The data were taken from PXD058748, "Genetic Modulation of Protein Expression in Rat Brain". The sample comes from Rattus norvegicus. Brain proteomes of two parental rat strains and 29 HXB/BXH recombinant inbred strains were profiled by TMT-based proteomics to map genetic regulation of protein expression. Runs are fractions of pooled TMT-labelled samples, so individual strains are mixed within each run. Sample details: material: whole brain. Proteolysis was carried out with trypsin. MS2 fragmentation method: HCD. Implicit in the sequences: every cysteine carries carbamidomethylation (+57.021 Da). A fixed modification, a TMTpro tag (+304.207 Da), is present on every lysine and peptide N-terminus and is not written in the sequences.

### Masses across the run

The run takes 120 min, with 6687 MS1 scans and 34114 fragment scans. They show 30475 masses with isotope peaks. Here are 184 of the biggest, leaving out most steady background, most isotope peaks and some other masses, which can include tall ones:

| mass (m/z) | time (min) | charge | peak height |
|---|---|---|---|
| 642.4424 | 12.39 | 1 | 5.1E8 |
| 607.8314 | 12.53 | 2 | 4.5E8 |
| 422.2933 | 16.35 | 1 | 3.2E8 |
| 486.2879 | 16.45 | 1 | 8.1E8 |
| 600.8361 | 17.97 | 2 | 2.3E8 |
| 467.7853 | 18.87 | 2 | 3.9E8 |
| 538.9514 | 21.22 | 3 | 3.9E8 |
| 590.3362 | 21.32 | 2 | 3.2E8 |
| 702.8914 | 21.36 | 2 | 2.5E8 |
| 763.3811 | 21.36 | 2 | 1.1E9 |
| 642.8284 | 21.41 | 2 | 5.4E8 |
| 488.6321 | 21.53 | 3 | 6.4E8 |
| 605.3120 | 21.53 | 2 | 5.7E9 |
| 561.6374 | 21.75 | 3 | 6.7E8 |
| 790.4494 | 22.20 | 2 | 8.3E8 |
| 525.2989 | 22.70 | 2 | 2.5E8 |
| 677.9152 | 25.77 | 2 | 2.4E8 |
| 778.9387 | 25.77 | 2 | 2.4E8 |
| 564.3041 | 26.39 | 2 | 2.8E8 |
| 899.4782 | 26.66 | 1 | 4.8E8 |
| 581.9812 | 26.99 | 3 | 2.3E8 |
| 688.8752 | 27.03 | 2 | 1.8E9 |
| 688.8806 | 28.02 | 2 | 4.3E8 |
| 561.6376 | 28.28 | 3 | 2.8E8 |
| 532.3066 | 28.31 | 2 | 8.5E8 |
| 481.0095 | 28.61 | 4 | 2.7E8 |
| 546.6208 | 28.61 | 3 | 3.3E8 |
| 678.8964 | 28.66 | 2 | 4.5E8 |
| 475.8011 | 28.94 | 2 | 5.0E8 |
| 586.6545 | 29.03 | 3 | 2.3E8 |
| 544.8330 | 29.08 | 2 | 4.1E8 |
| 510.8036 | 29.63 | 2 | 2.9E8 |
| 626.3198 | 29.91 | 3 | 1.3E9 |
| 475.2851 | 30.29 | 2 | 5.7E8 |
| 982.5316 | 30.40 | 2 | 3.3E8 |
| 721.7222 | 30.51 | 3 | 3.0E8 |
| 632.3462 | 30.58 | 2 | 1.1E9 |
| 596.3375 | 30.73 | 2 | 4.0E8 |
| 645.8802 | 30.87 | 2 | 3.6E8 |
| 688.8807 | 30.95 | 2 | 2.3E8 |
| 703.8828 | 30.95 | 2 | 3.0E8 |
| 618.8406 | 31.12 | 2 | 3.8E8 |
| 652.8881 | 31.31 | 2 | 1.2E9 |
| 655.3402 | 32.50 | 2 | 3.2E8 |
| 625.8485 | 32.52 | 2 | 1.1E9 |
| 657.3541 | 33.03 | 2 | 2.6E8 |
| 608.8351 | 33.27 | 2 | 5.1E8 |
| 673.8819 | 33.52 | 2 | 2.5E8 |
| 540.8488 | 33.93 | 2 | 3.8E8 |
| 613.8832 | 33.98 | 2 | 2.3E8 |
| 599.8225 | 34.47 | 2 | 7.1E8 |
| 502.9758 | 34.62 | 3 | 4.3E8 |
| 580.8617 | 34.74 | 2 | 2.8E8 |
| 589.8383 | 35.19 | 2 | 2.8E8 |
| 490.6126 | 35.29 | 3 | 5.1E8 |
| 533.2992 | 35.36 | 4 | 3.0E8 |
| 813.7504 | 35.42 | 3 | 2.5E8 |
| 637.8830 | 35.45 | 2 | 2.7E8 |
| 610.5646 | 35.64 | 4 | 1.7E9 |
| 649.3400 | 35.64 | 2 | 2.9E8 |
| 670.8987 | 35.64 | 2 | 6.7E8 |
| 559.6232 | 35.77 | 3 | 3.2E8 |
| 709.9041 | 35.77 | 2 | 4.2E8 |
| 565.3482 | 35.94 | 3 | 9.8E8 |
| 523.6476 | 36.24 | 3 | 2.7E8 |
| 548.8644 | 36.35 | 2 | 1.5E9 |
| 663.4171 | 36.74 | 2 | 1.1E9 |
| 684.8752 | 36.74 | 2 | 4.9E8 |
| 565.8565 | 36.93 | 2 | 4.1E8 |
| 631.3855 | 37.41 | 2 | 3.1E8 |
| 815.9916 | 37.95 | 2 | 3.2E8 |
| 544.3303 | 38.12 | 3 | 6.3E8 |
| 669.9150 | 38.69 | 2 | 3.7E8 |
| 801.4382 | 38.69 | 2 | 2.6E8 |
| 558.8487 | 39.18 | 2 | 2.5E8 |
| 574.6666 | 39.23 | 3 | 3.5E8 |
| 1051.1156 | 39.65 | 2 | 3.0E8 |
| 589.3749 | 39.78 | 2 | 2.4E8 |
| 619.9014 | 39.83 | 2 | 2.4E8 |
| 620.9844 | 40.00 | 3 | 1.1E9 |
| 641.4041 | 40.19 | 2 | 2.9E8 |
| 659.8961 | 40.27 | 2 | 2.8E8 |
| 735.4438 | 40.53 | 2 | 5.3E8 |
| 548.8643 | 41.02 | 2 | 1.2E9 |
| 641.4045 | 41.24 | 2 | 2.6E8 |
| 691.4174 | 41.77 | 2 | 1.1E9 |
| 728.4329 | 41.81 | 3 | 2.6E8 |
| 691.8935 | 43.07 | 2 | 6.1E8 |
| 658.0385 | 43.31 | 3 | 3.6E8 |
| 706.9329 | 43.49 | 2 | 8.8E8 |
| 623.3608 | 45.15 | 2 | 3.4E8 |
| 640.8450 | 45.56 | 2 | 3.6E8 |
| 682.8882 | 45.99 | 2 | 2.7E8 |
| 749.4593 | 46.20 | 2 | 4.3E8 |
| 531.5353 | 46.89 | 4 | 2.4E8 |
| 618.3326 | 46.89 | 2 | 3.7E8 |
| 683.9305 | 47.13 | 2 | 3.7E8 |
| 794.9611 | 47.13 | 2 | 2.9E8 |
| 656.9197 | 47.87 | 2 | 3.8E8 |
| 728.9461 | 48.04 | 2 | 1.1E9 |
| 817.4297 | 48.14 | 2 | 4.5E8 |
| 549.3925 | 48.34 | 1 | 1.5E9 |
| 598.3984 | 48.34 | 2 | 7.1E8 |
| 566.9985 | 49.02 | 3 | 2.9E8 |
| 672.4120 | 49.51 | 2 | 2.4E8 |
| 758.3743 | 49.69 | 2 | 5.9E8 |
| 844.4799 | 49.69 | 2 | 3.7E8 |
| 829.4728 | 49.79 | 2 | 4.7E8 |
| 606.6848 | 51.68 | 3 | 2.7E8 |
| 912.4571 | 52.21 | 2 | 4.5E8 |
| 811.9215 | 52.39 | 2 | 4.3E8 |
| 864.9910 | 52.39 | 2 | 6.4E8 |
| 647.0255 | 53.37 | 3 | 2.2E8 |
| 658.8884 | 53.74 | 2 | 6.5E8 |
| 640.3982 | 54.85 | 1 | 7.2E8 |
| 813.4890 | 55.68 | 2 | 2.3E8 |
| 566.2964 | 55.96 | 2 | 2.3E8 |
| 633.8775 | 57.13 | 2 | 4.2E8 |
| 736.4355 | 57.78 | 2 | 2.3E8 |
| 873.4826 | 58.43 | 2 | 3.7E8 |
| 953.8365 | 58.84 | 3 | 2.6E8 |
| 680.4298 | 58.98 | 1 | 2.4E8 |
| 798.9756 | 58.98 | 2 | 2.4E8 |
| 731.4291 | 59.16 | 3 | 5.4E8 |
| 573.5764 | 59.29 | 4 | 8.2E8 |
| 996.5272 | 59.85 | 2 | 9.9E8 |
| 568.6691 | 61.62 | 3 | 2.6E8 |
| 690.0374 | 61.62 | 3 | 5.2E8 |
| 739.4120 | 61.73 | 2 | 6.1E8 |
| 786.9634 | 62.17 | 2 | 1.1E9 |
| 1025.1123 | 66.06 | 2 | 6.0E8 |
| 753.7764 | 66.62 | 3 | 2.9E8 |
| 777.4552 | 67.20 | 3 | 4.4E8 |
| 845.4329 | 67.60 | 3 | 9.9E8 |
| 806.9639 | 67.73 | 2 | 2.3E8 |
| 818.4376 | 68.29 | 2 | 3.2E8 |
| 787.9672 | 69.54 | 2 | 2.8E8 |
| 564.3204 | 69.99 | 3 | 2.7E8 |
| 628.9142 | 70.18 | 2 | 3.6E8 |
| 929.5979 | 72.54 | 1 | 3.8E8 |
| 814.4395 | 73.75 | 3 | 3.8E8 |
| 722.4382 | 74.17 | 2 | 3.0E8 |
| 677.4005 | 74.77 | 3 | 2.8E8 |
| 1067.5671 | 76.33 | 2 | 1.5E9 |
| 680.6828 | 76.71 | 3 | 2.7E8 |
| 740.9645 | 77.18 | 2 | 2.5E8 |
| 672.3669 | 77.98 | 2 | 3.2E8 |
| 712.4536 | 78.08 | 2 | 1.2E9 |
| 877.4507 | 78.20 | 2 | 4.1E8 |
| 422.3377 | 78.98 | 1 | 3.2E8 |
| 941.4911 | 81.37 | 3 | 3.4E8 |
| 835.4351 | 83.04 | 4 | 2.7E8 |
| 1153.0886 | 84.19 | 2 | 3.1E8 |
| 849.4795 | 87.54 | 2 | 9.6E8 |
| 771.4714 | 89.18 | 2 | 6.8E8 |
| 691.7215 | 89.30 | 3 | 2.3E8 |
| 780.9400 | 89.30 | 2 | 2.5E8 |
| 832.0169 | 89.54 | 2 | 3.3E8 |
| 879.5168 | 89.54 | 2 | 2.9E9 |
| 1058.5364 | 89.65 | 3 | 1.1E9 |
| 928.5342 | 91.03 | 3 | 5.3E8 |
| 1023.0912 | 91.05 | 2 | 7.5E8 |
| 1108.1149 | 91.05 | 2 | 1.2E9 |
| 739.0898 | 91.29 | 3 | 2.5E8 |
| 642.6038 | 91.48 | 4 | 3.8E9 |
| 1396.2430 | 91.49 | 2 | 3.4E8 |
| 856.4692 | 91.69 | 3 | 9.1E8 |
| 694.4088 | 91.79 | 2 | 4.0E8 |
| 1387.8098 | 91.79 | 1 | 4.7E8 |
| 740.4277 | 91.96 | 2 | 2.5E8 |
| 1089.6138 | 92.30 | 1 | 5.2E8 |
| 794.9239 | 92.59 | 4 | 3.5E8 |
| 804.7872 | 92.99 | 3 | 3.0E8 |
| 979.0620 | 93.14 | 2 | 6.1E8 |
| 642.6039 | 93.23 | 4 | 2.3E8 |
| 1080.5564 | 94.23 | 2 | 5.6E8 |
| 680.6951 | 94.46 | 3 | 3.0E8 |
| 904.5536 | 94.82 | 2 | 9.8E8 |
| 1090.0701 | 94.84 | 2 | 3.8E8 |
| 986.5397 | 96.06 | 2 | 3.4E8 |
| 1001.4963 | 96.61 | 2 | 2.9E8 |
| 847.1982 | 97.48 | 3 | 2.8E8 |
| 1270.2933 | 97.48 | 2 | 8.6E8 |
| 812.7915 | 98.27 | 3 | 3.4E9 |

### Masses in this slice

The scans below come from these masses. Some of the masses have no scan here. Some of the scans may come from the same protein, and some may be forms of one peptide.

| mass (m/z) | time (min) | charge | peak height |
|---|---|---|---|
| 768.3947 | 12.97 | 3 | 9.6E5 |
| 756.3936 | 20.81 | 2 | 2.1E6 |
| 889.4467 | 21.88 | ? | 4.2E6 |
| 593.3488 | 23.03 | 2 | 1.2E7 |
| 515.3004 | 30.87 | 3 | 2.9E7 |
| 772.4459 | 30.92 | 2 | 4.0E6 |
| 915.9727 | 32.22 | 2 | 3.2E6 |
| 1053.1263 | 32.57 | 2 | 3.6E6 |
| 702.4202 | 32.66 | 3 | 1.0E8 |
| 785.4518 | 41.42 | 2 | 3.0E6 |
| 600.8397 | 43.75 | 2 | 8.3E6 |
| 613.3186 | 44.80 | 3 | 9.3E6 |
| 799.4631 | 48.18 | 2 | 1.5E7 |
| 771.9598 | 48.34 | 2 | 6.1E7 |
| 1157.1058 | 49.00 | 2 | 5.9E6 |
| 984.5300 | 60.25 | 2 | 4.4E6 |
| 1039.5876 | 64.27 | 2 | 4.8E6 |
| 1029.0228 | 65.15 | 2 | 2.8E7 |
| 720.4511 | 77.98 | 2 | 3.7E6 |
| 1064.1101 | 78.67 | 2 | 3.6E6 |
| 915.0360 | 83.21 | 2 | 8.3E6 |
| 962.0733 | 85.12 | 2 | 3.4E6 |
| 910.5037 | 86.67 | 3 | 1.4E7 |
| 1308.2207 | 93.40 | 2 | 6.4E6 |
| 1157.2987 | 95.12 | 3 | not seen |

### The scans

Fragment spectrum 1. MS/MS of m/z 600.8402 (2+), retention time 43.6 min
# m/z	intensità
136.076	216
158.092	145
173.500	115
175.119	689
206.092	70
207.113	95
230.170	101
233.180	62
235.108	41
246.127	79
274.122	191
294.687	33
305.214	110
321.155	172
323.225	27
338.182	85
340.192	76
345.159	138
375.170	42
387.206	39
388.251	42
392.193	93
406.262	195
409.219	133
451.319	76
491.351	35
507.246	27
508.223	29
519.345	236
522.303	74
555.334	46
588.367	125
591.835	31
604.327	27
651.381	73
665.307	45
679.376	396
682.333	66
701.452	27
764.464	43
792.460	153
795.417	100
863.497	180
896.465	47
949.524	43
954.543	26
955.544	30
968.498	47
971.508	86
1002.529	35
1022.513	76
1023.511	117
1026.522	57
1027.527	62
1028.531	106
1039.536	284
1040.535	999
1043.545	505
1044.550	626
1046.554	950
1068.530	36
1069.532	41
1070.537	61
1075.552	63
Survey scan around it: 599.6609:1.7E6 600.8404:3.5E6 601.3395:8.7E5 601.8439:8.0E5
Interpretation: TICIAYR (90%); alternatively TLCIAYR (5%)
Source protein: Plasma membrane calcium-transporting ATPase 3 (Atp2b3, Q64568)
Peak assignments for the leading candidate: imm. Y = 136.076; y1-NH3 = 158.092; y1 = 175.119; tag ion = 305.214; y2-NH3 = 321.155; y2 = 338.182; int CIA = 345.159; int ICI = 387.206; y3-NH3 = 392.193; b1 = 406.262; y3 = 409.219; a2 = 491.351; int CIAY = 508.223; b2 = 519.345; y4 = 522.303; precursor-H2O^2 = 591.835; a3 = 651.381; y5-NH3 = 665.307; b3 = 679.376; y5 = 682.333; a4 = 764.464; b4 = 792.460; y6 = 795.417; b5 = 863.497

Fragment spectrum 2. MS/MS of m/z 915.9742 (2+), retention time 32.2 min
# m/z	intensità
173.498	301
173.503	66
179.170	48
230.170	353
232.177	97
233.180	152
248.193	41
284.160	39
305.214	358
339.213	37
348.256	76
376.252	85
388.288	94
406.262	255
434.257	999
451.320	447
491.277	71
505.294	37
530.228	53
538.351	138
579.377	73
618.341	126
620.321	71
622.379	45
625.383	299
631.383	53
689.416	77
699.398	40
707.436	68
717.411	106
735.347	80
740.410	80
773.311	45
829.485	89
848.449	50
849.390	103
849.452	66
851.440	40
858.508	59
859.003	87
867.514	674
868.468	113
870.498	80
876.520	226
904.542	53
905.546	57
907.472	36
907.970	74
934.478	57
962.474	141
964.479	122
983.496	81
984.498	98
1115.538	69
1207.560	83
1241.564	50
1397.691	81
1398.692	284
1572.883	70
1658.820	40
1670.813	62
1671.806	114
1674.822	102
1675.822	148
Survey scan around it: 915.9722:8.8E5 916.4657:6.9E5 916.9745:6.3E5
Interpretation: EPSVMDQDSSK (99%)
Source protein: E3 ubiquitin-protein ligase Praja-2 (Pja2, Q63364)
Peak assignments: int PSV = 284.160; tag ion = 305.214; a1 = 406.262; b1 = 434.257; y1 = 451.320; int PSVMD = 530.228; y2 = 538.351; b3 = 618.341; y3 = 625.383; a4 = 689.416; b4-H2O = 699.398; b4 = 717.411; y4 = 740.410; b5 = 848.449; y5-NH3 = 851.440; y5 = 868.468; y6 = 983.496; y6 M+1 = 984.498; y10 = 1397.691

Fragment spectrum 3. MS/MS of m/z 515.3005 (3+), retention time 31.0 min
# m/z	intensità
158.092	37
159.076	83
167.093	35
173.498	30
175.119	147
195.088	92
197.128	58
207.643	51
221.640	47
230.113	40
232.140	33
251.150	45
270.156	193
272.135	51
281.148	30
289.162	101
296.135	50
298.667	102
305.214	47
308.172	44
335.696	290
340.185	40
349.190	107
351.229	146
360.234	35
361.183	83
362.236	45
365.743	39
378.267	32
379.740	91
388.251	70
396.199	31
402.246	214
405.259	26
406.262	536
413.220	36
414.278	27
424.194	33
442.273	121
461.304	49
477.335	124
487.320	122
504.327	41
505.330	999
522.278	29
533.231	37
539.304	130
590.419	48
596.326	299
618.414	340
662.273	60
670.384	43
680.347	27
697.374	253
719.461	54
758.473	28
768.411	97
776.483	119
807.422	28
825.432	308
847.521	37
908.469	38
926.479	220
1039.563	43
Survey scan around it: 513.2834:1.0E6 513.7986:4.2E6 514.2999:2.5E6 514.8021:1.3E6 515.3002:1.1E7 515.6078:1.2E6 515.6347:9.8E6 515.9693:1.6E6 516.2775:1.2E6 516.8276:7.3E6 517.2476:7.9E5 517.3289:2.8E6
Interpretation: TVLTGATGHLNR (99%)
Source protein: Complement C3 (C3, P01026)
Peak assignments: y1-NH3 = 158.092; int TG = 159.076; int GH-CO = 167.093; y1 = 175.119; int GH = 195.088; int TGA = 230.113; int HL = 251.150; y4^2 = 270.156; y2-NH3 = 272.135; y2 = 289.162; int TGH = 296.135; y5^2 = 298.667; tag ion = 305.214; int GHL = 308.172; y6-H2O^2 = 340.185; y6^2 = 349.190; a1 = 378.267; y3 = 402.246; b1 = 406.262; y8^2 = 413.220; a2 = 477.335; b2-H2O = 487.320; b2 = 505.330; y4-NH3 = 522.278; y4 = 539.304; a3 = 590.419; y5 = 596.326; b3 = 618.414; y6-NH3 = 680.347; y6 = 697.374; b4 = 719.461; b5-H2O = 758.473; y7 = 768.411; b5 = 776.483; y8-H2O = 807.422; y8 = 825.432; b6 = 847.521; y9-H2O = 908.469; y9 = 926.479; y10 = 1039.563

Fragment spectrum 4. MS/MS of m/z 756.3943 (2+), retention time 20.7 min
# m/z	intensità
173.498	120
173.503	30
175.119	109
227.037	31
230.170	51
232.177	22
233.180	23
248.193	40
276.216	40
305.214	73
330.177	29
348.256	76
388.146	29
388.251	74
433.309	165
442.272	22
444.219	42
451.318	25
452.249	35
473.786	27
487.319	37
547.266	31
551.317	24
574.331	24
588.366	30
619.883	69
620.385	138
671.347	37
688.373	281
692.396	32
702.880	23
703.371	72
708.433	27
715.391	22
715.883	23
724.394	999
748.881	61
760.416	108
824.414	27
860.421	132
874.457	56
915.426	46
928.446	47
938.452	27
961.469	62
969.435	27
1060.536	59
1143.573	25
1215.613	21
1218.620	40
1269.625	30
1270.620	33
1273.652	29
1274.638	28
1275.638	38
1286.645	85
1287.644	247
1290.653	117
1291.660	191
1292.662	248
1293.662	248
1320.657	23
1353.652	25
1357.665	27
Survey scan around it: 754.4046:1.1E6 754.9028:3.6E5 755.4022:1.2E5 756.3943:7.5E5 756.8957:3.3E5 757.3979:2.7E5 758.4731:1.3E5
Interpretation: M(+15.99)VTGDNINTAR (99%)
Source protein: Plasma membrane calcium-transporting ATPase 3 (Atp2b3, Q64568) (or a close relative)
Peak assignments: y1 = 175.119; tag ion = 305.214; y3-NH3 = 330.177; y4-NH3 = 444.219; b1 = 452.249; b2-CH4SO = 487.319; b2 = 551.317; y5 = 574.331; b3-CH4SO = 588.366; y6-NH3 = 671.347; y6 = 688.373; precursor-CH4SO^2 = 724.394; b5-CH4SO = 760.416; b5 = 824.414; y8 = 860.421; b6-CH4SO = 874.457; b6 = 938.452; y9 = 961.469; y10 = 1060.536

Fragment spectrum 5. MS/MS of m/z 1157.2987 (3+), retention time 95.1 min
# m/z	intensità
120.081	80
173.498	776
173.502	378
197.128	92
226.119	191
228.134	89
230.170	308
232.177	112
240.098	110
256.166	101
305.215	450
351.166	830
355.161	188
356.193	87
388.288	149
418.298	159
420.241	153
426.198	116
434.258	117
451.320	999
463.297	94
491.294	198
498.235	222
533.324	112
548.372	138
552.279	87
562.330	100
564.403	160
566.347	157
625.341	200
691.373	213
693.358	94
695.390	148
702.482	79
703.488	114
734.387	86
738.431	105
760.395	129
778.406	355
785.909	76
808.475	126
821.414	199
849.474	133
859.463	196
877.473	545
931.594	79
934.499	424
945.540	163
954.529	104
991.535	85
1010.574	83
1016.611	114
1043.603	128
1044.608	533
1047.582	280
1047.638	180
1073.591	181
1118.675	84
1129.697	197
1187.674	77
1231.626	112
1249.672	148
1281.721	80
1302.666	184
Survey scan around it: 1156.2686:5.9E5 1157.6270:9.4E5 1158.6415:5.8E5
Interpretation: WAESVPQEAPGLSNTSLIVLHQLEDK (90%)
Source protein: Nuclear pore complex protein Nup133 (Nup133, D3Z8B2)
Peak assignments: int APG = 226.119; tag ion = 305.215; int PQE = 355.161; int PQEA = 426.198; y1 = 451.320; a1 = 463.297; b1 = 491.294; b2 = 562.330; y2 = 566.347; b3 = 691.373; y3 = 695.390; b4-H2O = 760.395; b4 = 778.406; y4 = 808.475; a5 = 849.474; b5-H2O = 859.463; b5 = 877.473; y6 = 1073.591; b8 = 1231.626; b9 = 1302.666

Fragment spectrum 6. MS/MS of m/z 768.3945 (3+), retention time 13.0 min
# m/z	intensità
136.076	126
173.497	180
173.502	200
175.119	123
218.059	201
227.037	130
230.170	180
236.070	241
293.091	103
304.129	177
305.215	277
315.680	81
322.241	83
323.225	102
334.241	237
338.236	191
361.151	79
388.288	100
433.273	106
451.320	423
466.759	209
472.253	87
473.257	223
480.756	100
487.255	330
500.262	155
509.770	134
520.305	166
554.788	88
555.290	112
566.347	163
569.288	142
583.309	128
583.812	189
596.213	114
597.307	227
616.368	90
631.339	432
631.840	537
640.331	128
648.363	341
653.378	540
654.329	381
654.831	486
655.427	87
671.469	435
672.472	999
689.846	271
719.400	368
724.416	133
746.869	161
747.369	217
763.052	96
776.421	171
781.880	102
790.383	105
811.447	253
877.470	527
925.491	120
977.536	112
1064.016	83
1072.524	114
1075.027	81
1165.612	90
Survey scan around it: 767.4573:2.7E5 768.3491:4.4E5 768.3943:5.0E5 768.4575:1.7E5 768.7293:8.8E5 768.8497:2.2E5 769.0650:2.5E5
Interpretation: RTETANSENANSASDK (99%)
Source protein: BEN domain containing 6 (Bend6, A0A0G2K369)
Peak assignments: tag ion = 305.215; y1 = 451.320; b6-NH3^2 = 480.756; y2 = 566.347; b8^2 = 597.307; y3 = 653.378; b9^2 = 654.329; b9^2 M+1 = 654.831; b10^2 = 689.846; y4 = 724.416; b11^2 = 746.869; b11^2 M+1 = 747.369; b12^2 = 790.383; y5 = 811.447; y6 = 925.491; b6 = 977.536

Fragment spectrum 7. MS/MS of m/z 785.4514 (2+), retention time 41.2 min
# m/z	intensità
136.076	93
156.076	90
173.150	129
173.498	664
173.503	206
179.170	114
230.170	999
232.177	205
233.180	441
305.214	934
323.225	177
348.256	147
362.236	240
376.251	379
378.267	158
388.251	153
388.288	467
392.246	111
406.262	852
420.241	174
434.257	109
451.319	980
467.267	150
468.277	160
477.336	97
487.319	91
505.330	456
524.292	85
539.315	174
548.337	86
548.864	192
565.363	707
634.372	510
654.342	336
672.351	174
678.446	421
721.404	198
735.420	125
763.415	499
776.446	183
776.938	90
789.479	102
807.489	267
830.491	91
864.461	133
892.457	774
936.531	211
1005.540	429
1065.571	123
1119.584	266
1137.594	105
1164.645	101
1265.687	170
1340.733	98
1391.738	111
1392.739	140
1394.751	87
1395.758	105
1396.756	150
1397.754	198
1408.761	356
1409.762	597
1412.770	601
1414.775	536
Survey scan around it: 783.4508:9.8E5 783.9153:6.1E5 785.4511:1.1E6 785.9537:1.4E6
Interpretation: TVEEELNK (99%)
Source protein: VPS8 subunit of CORVET complex (Vps8, A0A8I5XWN5)
Peak assignments: tag ion = 305.214; a1 = 378.267; b1 = 406.262; y1 = 451.319; a2 = 477.336; b2-H2O = 487.319; b2 = 505.330; y2-NH3 = 548.337; y2 = 565.363; b3 = 634.372; y3 = 678.446; a4 = 735.420; b4 = 763.415; precursor-H2O^2 = 776.446; precursor-NH3^2 = 776.938; y4-H2O = 789.479; y4 = 807.489; a5 = 864.461; b5 = 892.457; y5 = 936.531; b6 = 1005.540; y6 = 1065.571; b7 = 1119.584; y7 = 1164.645

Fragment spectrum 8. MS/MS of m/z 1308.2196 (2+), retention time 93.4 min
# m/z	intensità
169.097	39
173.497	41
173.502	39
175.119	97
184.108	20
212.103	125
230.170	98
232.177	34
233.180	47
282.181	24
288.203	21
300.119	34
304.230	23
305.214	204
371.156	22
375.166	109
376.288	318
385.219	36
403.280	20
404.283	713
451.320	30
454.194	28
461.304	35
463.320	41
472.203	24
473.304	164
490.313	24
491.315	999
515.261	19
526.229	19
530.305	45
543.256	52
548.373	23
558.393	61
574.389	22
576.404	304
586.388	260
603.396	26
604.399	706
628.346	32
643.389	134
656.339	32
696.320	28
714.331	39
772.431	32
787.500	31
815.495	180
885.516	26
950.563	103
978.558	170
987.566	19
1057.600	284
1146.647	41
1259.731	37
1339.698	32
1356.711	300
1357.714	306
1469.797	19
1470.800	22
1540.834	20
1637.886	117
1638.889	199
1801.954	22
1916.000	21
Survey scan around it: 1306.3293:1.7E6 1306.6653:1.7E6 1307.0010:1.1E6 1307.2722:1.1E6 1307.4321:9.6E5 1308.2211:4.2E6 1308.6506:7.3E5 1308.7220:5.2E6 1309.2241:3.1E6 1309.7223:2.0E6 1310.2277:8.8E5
Interpretation: VSLPNYPAIPSDATLEIQNLR (99%)
Source protein: Aggrecan core protein (Acan, P07897)
Peak assignments: int PA = 169.097; y1 = 175.119; int PN-CO = 184.108; int PN = 212.103; int PAI = 282.181; y2 = 288.203; int PSD = 300.119; tag ion = 305.214; int PSDA = 371.156; int PNY = 375.166; a1 = 376.288; y3-NH3 = 385.219; b1 = 404.283; a2 = 463.320; int PSDAT = 472.203; b2-H2O = 473.304; b2 = 491.315; y4 = 530.305; int PNYPA = 543.256; a3 = 576.404; b3-H2O = 586.388; b3 = 604.399; y5 = 643.389; int PNYPAI = 656.339; y6 = 772.431; a5 = 787.500; b5 = 815.495; y7 = 885.516; a6 = 950.563; b6 = 978.558; y9 = 1057.600; b8 = 1146.647; b9 = 1259.731; y12 = 1356.711; y12 M+1 = 1357.714; y13 = 1469.797; y13 M+1 = 1470.800; y14 = 1540.834; y15 = 1637.886; y15 M+1 = 1638.889

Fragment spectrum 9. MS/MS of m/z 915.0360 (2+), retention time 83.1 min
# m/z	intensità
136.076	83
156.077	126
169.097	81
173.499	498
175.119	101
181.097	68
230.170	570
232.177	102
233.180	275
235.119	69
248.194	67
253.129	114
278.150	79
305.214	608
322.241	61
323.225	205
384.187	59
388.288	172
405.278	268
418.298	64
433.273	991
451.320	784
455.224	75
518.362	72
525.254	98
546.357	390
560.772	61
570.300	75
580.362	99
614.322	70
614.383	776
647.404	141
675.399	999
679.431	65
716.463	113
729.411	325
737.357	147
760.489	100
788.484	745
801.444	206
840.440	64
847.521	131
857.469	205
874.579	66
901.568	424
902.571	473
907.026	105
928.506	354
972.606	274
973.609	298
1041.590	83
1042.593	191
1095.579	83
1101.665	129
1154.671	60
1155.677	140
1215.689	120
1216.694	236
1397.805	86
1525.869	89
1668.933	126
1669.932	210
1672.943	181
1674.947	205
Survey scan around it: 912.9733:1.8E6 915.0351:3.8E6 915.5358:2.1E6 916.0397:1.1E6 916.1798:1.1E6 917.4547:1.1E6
Interpretation: QLELLAQDYK (99%)
Source protein: Mitofusin-2 (Mfn2, Q8R500)
Peak assignments: imm. Y = 136.076; tag ion = 305.214; a1 = 405.278; b1 = 433.273; y1 = 451.320; a2 = 518.362; b2 = 546.357; y2 = 614.383; a3 = 647.404; b3 = 675.399; y3 = 729.411; a4 = 760.489; b4 = 788.484; y4-NH3 = 840.440; y4 = 857.469; b5 = 901.568; b5 M+1 = 902.571; y5 = 928.506; b6 = 972.606; b6 M+1 = 973.609; y6 = 1041.590; y7 = 1154.671; b8 = 1215.689

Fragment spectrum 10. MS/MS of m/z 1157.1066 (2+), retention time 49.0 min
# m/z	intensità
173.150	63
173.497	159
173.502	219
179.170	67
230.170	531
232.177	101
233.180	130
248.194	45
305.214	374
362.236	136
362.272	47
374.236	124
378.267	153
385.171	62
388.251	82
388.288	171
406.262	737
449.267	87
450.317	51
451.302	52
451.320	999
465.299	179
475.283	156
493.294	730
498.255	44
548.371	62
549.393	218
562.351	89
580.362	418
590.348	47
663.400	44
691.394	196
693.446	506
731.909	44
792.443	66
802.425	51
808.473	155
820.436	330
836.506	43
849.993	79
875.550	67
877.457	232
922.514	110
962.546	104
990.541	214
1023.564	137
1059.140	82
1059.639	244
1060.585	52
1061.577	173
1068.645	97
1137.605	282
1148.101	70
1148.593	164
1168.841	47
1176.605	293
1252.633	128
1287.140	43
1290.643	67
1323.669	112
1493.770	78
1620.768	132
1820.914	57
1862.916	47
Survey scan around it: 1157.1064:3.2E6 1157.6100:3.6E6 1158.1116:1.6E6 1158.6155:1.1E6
Interpretation: TSPTEGLADNTNDLEK (99%)
Source protein: Plasma membrane calcium-transporting ATPase 3 (Atp2b3, Q64568)
Peak assignments: tag ion = 305.214; a1 = 378.267; int PTEG = 385.171; b1 = 406.262; y1 = 451.320; a2 = 465.299; b2-H2O = 475.283; b2 = 493.294; int PTEGL = 498.255; a3 = 562.351; y2 = 580.362; b3 = 590.348; a4 = 663.400; b4 = 691.394; y3 = 693.446; a5 = 792.443; b5-H2O = 802.425; y4 = 808.473; b5 = 820.436; b6 = 877.457; y5 = 922.514; a7 = 962.546; b7 = 990.541; y6 = 1023.564; b8 = 1061.577; y7 = 1137.605; precursor-H2O^2 = 1148.101; precursor-NH3^2 = 1148.593; b9 = 1176.605; y8 = 1252.633; b10 = 1290.643; y9 = 1323.669; y11 = 1493.770; b13 = 1620.768; y14 = 1820.914

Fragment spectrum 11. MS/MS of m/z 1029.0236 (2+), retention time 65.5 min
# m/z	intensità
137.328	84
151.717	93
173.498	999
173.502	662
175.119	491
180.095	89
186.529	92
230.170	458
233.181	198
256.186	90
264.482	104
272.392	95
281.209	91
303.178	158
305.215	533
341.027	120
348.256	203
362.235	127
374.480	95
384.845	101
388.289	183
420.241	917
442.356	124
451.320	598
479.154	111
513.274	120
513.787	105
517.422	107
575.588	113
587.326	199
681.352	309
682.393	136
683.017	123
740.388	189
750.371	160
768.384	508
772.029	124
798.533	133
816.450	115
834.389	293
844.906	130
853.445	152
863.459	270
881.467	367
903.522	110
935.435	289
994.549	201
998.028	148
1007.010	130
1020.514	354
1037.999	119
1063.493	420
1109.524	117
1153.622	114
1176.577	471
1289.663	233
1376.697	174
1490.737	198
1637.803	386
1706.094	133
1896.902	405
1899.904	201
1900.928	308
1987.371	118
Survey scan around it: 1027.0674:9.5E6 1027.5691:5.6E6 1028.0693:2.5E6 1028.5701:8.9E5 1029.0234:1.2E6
Interpretation: DFNSIIQTCSGNIQR (99%)
Source protein: Syntaxin-12 (Stx12, G3V7P1)
Peak assignments: y1 = 175.119; y2 = 303.178; tag ion = 305.215; b1 = 420.241; y4-NH3 = 513.274; y5 = 587.326; b3 = 681.352; a4 = 740.388; b4-H2O = 750.371; b4 = 768.384; y7 = 834.389; b5-H2O = 863.459; b5 = 881.467; y8 = 935.435; b6 = 994.549; precursor-NH3^2 = 1020.514; y9 = 1063.493; y10 = 1176.577; y11 = 1289.663; y12 = 1376.697; y13 = 1490.737; y14 = 1637.803

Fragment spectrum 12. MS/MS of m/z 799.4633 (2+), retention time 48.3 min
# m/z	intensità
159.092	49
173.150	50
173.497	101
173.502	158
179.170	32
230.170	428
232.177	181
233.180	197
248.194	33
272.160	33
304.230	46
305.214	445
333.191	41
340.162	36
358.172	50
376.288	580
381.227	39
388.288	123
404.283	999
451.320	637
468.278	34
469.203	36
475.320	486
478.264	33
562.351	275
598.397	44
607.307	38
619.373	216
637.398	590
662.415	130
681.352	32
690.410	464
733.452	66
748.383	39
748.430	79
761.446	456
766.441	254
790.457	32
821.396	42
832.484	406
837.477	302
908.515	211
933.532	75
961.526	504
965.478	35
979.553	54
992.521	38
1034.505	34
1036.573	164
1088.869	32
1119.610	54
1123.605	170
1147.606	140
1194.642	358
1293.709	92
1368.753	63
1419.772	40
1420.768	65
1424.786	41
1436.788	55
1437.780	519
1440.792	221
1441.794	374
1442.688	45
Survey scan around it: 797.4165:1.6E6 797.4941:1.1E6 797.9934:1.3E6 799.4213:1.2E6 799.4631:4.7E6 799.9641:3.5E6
Interpretation: VASGAAAEWK (99%)
Source protein: NADH-ubiquinone oxidoreductase 75 kDa subunit, mitochondrial (Ndufs1, Q66HF1)
Peak assignments: imm. W = 159.092; tag ion = 305.214; a1 = 376.288; b1 = 404.283; y1 = 451.320; b2 = 475.320; b3 = 562.351; b4 = 619.373; y2 = 637.398; a5 = 662.415; b5 = 690.410; a6 = 733.452; y3-H2O = 748.430; b6 = 761.446; y3 = 766.441; precursor-H2O^2 = 790.457; b7 = 832.484; y4 = 837.477; y5 = 908.515; a8 = 933.532; b8 = 961.526; y6 = 979.553; y7 = 1036.573; a9 = 1119.610; y8 = 1123.605; b9 = 1147.606; y9 = 1194.642

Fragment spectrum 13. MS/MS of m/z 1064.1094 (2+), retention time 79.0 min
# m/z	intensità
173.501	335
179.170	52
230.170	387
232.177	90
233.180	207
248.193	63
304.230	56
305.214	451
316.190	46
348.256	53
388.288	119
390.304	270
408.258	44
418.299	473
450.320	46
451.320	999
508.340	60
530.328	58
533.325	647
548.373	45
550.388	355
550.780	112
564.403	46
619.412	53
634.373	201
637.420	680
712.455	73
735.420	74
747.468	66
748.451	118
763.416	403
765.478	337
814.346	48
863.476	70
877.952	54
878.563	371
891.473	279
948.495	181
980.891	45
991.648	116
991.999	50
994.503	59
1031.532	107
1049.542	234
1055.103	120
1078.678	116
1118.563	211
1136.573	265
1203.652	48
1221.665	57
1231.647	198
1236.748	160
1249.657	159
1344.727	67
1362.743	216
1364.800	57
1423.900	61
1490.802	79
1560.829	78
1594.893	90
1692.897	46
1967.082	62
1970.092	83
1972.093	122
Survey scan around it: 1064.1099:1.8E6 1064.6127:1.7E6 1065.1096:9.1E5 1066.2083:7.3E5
Interpretation: IDTEQGTSILQSVK (99%)
Source protein: Family with sequence similarity 185, member A (Fam185a, A0A8I6A565)
Peak assignments: tag ion = 305.214; a1 = 390.304; b1 = 418.299; y1 = 451.320; b2 = 533.325; y2 = 550.388; y3-H2O = 619.412; b3 = 634.373; y3 = 637.420; a4 = 735.420; y4-H2O = 747.468; y4-NH3 = 748.451; b4 = 763.416; y4 = 765.478; a5 = 863.476; y5 = 878.563; b5 = 891.473; b6 = 948.495; y6 = 991.648; b7-H2O = 1031.532; b7 = 1049.542; precursor-H2O^2 = 1055.103; y7 = 1078.678; b8-H2O = 1118.563; b8 = 1136.573; a9 = 1221.665; b9-H2O = 1231.647; y9 = 1236.748; b9 = 1249.657; b10-H2O = 1344.727; b10 = 1362.743; y10 = 1364.800; b11 = 1490.802; y12 = 1594.893; y13-NH3 = 1692.897

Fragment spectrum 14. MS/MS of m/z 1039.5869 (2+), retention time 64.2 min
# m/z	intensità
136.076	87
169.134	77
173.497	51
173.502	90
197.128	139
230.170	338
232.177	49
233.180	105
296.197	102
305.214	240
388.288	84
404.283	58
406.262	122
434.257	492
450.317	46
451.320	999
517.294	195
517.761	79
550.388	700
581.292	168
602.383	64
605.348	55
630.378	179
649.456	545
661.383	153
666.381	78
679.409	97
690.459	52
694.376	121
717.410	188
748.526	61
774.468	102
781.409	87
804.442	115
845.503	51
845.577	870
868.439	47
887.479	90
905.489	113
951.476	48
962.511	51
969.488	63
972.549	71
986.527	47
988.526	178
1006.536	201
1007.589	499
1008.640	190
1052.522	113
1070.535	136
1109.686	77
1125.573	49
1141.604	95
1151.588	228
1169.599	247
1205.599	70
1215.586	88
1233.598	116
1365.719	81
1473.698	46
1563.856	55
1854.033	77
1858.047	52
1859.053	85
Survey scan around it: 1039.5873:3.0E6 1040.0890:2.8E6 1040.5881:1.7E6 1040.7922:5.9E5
Interpretation: EM(+15.99)LSSTTYPVVVK (99%)
Source protein: Synapsin-1 (Syn1, P09951)
Peak assignments: imm. Y = 136.076; int PV-CO = 169.134; int PV = 197.128; int PVV = 296.197; tag ion = 305.214; a1 = 406.262; b1 = 434.257; y1 = 451.320; b2-CH4SO = 517.294; y2 = 550.388; b2 = 581.292; b3-CH4SO = 630.378; y3 = 649.456; a3 = 666.381; b3 = 694.376; b4-CH4SO = 717.410; y4 = 748.526; b4 = 781.409; b5-CH4SO = 804.442; y5 = 845.577; b5 = 868.439; b6-CH4SO = 905.489; b6-H2O = 951.476; b6 = 969.488; b7-CH4SO = 1006.536; precursor-CH4SO^2 = 1007.589; y6 = 1008.640; b7-H2O = 1052.522; b7 = 1070.535; y7 = 1109.686; b8-CH4SO = 1169.599; a8 = 1205.599; b8-H2O = 1215.586; b8 = 1233.598; b10-CH4SO = 1365.719; b12-CH4SO = 1563.856

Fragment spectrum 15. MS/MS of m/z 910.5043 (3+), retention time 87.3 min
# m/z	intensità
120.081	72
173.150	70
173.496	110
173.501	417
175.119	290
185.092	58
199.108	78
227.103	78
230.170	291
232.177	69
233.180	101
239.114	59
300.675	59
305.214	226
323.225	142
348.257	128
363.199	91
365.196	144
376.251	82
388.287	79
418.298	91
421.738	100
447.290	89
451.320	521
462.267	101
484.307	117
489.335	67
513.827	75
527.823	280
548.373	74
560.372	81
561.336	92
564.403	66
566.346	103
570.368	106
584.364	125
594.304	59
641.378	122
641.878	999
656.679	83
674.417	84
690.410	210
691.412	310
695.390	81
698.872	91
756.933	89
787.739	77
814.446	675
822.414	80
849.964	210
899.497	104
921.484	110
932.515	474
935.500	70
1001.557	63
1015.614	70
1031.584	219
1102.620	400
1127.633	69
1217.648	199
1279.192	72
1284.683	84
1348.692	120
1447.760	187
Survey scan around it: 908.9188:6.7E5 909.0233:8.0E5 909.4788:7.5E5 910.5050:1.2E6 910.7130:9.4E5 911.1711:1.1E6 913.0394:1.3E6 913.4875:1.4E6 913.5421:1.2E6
Interpretation: KTESIDVMDAVGSNIVVSTR (99%)
Source protein: NADH-ubiquinone oxidoreductase 75 kDa subunit, mitochondrial (Ndufs1, Q66HF1)
Peak assignments: y1 = 175.119; tag ion = 305.214; y3 = 363.199; y4 = 462.267; b3^2 = 484.307; b4^2 = 527.823; y5 = 561.336; b5^2 = 584.364; b6^2 = 641.878; y6 = 674.417; b7^2 = 691.412; b8^2 = 756.933; b9^2 = 814.446; b10^2 = 849.964; b11^2 = 899.497; y9 = 932.515; y10 = 1031.584; y11 = 1102.620; y12 = 1217.648; y13 = 1348.692; y14 = 1447.760

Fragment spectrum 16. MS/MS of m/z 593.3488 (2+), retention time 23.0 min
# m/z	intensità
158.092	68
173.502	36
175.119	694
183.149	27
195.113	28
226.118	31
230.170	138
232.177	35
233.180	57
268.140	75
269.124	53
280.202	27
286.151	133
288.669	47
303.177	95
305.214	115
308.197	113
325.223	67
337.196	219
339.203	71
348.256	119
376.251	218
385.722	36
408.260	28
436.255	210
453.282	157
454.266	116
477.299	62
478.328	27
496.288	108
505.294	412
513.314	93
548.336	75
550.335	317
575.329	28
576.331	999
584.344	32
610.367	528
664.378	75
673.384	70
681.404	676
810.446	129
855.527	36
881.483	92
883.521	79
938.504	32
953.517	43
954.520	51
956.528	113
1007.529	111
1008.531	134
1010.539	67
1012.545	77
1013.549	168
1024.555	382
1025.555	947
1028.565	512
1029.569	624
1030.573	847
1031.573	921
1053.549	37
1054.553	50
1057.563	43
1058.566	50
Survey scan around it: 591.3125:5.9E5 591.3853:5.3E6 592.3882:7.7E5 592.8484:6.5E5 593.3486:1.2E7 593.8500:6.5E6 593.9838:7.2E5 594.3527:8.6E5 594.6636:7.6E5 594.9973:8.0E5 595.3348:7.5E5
Interpretation: AEAPPLQR (99%)
Source protein: Interferon-inducible double-stranded RNA-dependent protein kinase activator A (Prkra, Q4V8C7)
Peak assignments: y1-NH3 = 158.092; y1 = 175.119; y2-NH3 = 286.151; y2 = 303.177; tag ion = 305.214; int PPL = 308.197; int PLQ = 339.203; a1 = 348.256; b1 = 376.251; int PPLQ = 436.255; a2 = 477.299; y4-NH3 = 496.288; b2 = 505.294; y4 = 513.314; a3 = 548.336; b3 = 576.331; precursor-H2O^2 = 584.344; y5 = 610.367; y6-NH3 = 664.378; b4 = 673.384; y6 = 681.404; y7 = 810.446; a6 = 855.527; b6 = 883.521

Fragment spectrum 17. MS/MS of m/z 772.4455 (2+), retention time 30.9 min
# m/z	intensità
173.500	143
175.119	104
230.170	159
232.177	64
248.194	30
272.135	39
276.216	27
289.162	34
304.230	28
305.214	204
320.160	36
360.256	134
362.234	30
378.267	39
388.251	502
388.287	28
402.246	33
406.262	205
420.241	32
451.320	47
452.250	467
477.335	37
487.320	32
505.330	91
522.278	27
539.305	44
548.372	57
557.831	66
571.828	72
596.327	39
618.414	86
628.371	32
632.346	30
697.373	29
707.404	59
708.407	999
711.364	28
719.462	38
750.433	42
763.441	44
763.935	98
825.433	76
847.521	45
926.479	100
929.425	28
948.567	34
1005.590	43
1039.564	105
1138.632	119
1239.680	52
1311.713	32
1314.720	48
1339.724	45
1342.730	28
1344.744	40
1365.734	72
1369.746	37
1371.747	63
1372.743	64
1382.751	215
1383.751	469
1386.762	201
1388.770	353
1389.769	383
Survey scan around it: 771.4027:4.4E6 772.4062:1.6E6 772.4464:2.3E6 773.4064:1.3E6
The same neutral mass as scan 3, at another charge and at about the same time. The peaks in common include scan 3's y2, y3, y4, y5, y6, y8, y9 and y10.
Interpretation: TVLTGATGHLNR (99%)
Source protein: Complement C3 (C3, P01026)
Peak assignments: y1 = 175.119; y2-NH3 = 272.135; y2 = 289.162; tag ion = 305.214; a1 = 378.267; y3 = 402.246; b1 = 406.262; a2 = 477.335; b2-H2O = 487.320; b2 = 505.330; y4-NH3 = 522.278; y4 = 539.305; b9^2 = 571.828; y5 = 596.327; b3 = 618.414; b10^2 = 628.371; y6 = 697.373; b4 = 719.462; precursor-H2O^2 = 763.441; precursor-NH3^2 = 763.935; y8 = 825.433; b6 = 847.521; y9 = 926.479; b7 = 948.567; b8 = 1005.590; y10 = 1039.564; y11 = 1138.632

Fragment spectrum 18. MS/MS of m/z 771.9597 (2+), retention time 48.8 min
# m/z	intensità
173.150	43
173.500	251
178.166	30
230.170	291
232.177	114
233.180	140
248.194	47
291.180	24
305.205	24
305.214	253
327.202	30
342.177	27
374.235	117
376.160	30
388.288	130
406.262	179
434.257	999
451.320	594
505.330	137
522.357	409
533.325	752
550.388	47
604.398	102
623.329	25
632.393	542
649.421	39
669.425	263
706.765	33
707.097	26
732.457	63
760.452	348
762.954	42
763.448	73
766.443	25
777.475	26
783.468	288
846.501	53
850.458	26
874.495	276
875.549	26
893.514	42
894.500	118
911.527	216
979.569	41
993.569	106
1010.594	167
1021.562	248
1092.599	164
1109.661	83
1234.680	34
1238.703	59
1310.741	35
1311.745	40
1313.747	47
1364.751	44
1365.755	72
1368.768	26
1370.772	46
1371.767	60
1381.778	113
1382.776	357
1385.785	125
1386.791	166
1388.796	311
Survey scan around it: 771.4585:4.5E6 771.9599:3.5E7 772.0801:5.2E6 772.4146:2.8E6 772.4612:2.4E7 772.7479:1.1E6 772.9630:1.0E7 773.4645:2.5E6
Interpretation: EVVQNFAK (99%)
Source protein: Coactosin-like protein (Cotl1, B0BNA5)
Peak assignments: tag ion = 305.214; int VVQ = 327.202; int VQN = 342.177; a1 = 406.262; b1 = 434.257; y1 = 451.320; a2 = 505.330; y2 = 522.357; b2 = 533.325; a3 = 604.398; b3 = 632.393; y3 = 669.425; a4 = 732.457; b4 = 760.452; precursor-H2O^2 = 762.954; precursor-NH3^2 = 763.448; y4-NH3 = 766.443; y4 = 783.468; a5 = 846.501; b5 = 874.495; y5-NH3 = 894.500; y5 = 911.527; y6-NH3 = 993.569; y6 = 1010.594; b6 = 1021.562; b7 = 1092.599; y7 = 1109.661

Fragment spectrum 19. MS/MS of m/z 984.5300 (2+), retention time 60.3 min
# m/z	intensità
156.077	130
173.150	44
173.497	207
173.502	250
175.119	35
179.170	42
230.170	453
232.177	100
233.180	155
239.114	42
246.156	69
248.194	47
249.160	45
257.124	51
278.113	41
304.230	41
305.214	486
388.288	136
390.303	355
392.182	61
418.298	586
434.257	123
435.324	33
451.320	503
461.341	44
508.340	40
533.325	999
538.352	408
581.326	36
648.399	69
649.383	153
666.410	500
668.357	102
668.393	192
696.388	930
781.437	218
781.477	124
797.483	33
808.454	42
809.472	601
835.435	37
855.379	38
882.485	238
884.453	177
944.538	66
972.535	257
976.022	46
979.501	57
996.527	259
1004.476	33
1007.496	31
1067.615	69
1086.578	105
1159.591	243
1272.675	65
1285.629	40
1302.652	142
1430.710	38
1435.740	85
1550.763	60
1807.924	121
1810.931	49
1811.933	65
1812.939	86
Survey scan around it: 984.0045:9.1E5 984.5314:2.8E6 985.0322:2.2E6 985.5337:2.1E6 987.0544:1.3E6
Interpretation: IDYIYNTDQSK (99%)
Source protein: Adhesion G protein-coupled receptor L3 (Adgrl3, Q9Z173)
Peak assignments: int YN = 278.113; tag ion = 305.214; a1 = 390.303; int DYI = 392.182; b1 = 418.298; y1 = 451.320; b2 = 533.325; y2 = 538.352; y3-H2O = 648.399; y3-NH3 = 649.383; y3 = 666.410; a3 = 668.393; b3 = 696.388; y4 = 781.437; a4 = 781.477; b4 = 809.472; y5 = 882.485; a5 = 944.538; b5 = 972.535; precursor-NH3^2 = 976.022; y6-NH3 = 979.501; y6 = 996.527; b6 = 1086.578; y7 = 1159.591; y8 = 1272.675; b8-NH3 = 1285.629; b8 = 1302.652; b9 = 1430.710; y9 = 1435.740; y10 = 1550.763

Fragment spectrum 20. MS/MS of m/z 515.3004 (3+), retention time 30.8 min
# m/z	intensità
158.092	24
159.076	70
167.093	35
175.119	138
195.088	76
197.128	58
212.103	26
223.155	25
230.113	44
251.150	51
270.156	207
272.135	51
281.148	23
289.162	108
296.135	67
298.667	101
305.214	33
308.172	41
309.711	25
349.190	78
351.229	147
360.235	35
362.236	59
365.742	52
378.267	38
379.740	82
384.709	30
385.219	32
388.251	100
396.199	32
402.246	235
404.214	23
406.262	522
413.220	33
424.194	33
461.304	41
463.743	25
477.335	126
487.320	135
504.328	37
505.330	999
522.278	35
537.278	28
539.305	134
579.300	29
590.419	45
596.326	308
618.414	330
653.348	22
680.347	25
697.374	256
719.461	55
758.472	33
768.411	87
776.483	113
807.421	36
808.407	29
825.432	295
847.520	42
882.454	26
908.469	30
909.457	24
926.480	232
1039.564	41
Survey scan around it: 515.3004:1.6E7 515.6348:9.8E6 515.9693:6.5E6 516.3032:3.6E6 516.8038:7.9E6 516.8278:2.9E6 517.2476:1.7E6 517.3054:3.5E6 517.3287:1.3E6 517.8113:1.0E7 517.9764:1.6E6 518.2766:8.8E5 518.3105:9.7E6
Same precursor as scan 3 and at about the same time. The peaks in common include scan 3's y5^2, y6, y6^2, y7, y8, y8^2, y9 and y10.
Interpretation: TVLTGATGHLNR (99%)
Source protein: Complement C3 (C3, P01026)
Peak assignments: y1-NH3 = 158.092; int TG = 159.076; int GH-CO = 167.093; y1 = 175.119; int GH = 195.088; int TGA-H2O = 212.103; int HL-CO = 223.155; int TGA = 230.113; int HL = 251.150; y4^2 = 270.156; y2-NH3 = 272.135; y2 = 289.162; int TGH = 296.135; y5^2 = 298.667; tag ion = 305.214; int GHL = 308.172; y6^2 = 349.190; a1 = 378.267; y7^2 = 384.709; y3-NH3 = 385.219; y3 = 402.246; y8-H2O^2 = 404.214; b1 = 406.262; y8^2 = 413.220; y9^2 = 463.743; a2 = 477.335; b2-H2O = 487.320; b2 = 505.330; y4-NH3 = 522.278; y4 = 539.305; y5-NH3 = 579.300; a3 = 590.419; y5 = 596.326; b3 = 618.414; y6-NH3 = 680.347; y6 = 697.374; b4 = 719.461; b5-H2O = 758.472; y7 = 768.411; b5 = 776.483; y8-H2O = 807.421; y8-NH3 = 808.407; y8 = 825.432; b6 = 847.520; y9-H2O = 908.469; y9-NH3 = 909.457; y9 = 926.480; y10 = 1039.564

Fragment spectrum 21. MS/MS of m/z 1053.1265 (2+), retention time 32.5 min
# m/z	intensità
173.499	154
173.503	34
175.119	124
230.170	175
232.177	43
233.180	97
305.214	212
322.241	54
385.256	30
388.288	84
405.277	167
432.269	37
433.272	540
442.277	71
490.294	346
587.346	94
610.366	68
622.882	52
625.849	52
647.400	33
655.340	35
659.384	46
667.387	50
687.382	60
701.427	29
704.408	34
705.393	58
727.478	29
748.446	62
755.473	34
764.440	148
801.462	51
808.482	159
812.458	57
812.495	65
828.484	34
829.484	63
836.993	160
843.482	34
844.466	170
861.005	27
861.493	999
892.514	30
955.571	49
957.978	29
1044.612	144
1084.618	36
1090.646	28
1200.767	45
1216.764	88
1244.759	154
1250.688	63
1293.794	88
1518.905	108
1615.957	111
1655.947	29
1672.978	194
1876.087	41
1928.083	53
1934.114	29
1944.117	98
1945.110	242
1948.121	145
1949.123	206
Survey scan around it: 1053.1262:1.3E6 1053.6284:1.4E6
Interpretation: QGPPQKPPGPAGPIR (99%)
Source protein: Synapsin-1 (Syn1, P09951)
Peak assignments: y1 = 175.119; tag ion = 305.214; y3 = 385.256; a1 = 405.277; b1 = 433.272; y4 = 442.277; b2 = 490.294; b3 = 587.346; y6 = 610.366; y10^2 = 647.400; y7 = 667.387; b9^2 = 748.446; int PPQK = 755.473; y8 = 764.440; y13^2 = 808.482; b5 = 812.458; y14-NH3^2 = 828.484; y14^2 = 836.993; y9-NH3 = 844.466; b12^2 = 861.005; y9 = 861.493; precursor-NH3^2 = 1044.612; a6 = 1216.764; b6 = 1244.759; y10 = 1293.794; y12 = 1518.905; y13 = 1615.957; y14-NH3 = 1655.947; y14 = 1672.978

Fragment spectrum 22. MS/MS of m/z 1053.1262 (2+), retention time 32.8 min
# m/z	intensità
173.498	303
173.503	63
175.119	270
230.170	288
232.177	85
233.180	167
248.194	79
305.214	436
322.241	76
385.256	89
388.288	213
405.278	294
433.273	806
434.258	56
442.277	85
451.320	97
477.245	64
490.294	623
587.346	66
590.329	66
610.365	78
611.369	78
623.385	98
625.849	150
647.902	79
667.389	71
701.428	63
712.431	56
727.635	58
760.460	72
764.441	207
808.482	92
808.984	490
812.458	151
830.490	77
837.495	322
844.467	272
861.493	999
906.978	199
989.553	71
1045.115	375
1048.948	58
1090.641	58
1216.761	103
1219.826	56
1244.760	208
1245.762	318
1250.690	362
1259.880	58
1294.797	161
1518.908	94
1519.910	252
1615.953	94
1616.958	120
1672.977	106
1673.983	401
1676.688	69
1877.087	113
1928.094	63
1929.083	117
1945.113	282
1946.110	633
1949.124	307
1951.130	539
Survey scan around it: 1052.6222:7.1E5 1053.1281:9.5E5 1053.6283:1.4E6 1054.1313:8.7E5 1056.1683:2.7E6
The same precursor as scan 21 and at about the same time. The peaks in common include that scan's y6, y7, y8, y9, y12, y13, y13^2 and y14.
Interpretation: QGPPQKPPGPAGPIR (99%)
Source protein: Synapsin-1 (Syn1, P09951)
Peak assignments: y1 = 175.119; tag ion = 305.214; y3 = 385.256; a1 = 405.278; b1 = 433.273; y4 = 442.277; int PPGPAG = 477.245; b2 = 490.294; b3 = 587.346; y6 = 610.365; y7 = 667.389; y8 = 764.441; y13^2 = 808.482; b5 = 812.458; y9-NH3 = 844.467; y9 = 861.493; a6 = 1216.761; b6 = 1244.760; b6 M+1 = 1245.762; y12 = 1518.908; y13 = 1615.953; y13 M+1 = 1616.958; y14 = 1672.977

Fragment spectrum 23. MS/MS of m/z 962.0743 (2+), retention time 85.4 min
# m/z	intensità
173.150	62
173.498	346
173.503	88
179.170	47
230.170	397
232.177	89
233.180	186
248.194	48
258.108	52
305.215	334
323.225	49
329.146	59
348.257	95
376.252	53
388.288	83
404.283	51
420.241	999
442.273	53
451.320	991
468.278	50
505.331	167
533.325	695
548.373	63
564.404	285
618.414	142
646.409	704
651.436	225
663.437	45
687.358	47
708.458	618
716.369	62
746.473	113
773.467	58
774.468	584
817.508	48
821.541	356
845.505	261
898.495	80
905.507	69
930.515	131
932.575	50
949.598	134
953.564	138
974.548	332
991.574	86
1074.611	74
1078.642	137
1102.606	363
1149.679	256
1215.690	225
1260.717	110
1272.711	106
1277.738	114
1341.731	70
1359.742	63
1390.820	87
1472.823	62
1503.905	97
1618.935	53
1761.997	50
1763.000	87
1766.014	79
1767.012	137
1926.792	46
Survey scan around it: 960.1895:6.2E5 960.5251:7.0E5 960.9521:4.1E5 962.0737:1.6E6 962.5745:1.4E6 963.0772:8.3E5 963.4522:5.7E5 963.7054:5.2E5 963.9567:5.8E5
Interpretation: DLLQAEQLGSLK (99%)
Source protein: Nuclear pore complex protein Nup133 (Nup133, D3Z8B2)
Peak assignments: int EQ = 258.108; tag ion = 305.215; int QAE = 329.146; b1 = 420.241; y1 = 451.320; a2 = 505.331; b2 = 533.325; y2 = 564.404; a3 = 618.414; b3 = 646.409; y3 = 651.436; y4 = 708.458; a4 = 746.473; b4 = 774.468; a5 = 817.508; y5 = 821.541; b5 = 845.505; y6-NH3 = 932.575; y6 = 949.598; precursor-NH3^2 = 953.564; b6 = 974.548; a7 = 1074.611; y7 = 1078.642; b7 = 1102.606; y8 = 1149.679; b8 = 1215.690; y9-NH3 = 1260.717; b9 = 1272.711; y9 = 1277.738; b10-H2O = 1341.731; b10 = 1359.742; y10 = 1390.820; b11 = 1472.823; y11 = 1503.905

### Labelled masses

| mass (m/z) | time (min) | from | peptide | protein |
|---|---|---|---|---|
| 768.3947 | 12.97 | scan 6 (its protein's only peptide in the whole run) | RTETANSENANSASDK | Bend6 (rests on one peptide) |
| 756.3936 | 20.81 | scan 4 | M(+15.99)VTGDNINTAR | Atp2b3 (or a close relative) |
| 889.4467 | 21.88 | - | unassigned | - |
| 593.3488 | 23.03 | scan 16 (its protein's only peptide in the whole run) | AEAPPLQR | Prkra (rests on one peptide) |
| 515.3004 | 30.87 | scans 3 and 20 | TVLTGATGHLNR | C3 |
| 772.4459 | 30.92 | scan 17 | TVLTGATGHLNR | C3 |
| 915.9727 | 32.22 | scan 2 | EPSVMDQDSSK | Pja2 |
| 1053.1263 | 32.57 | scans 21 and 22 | QGPPQKPPGPAGPIR | Syn1 |
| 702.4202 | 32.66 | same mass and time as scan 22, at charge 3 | QGPPQKPPGPAGPIR | Syn1 |
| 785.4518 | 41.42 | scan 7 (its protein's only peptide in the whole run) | TVEEELNK | Vps8 (rests on one peptide) |
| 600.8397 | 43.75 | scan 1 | TICIAYR | Atp2b3 |
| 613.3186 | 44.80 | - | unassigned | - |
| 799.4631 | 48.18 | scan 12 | VASGAAAEWK | Ndufs1 |
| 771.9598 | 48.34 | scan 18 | EVVQNFAK | Cotl1 |
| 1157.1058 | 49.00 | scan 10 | TSPTEGLADNTNDLEK | Atp2b3 |
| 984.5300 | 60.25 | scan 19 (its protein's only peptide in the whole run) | IDYIYNTDQSK | Adgrl3 (rests on one peptide) |
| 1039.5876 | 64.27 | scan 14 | EM(+15.99)LSSTTYPVVVK | Syn1 |
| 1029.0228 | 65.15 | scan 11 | DFNSIIQTCSGNIQR | Stx12 |
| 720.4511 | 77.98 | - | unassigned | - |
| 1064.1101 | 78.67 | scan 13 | IDTEQGTSILQSVK | Fam185a |
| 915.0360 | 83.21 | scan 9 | QLELLAQDYK | Mfn2 |
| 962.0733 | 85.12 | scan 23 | DLLQAEQLGSLK | Nup133 |
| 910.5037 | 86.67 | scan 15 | KTESIDVMDAVGSNIVVSTR | Ndufs1 |
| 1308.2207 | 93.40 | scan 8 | VSLPNYPAIPSDATLEIQNLR | Acan |
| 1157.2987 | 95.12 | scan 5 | WAESVPQEAPGLSNTSLIVLHQLEDK | Nup133 |

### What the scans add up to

- Scans 1, 4 and 10: 3 peptides of Plasma membrane calcium-transporting ATPase 3 (Atp2b3, Q64568). These scans cover residues 65-80, 645-651 and 703-713 of its 1258 residues. 1 of the peptides could also come from a close relative.
- Scans 5 and 23: 2 peptides of Nuclear pore complex protein Nup133 (Nup133, D3Z8B2). These scans cover residues 577-602 and 1122-1133 of its 1154 residues.
- Scans 12 and 15: 2 peptides of NADH-ubiquinone oxidoreductase 75 kDa subunit, mitochondrial (Ndufs1, Q66HF1). These scans cover residues 247-266 and 502-511 of its 727 residues.
- Scans 14, 21 and 22: 2 peptides of Synapsin-1 (Syn1, P09951). These scans cover residues 257-269 and 586-600 of its 704 residues.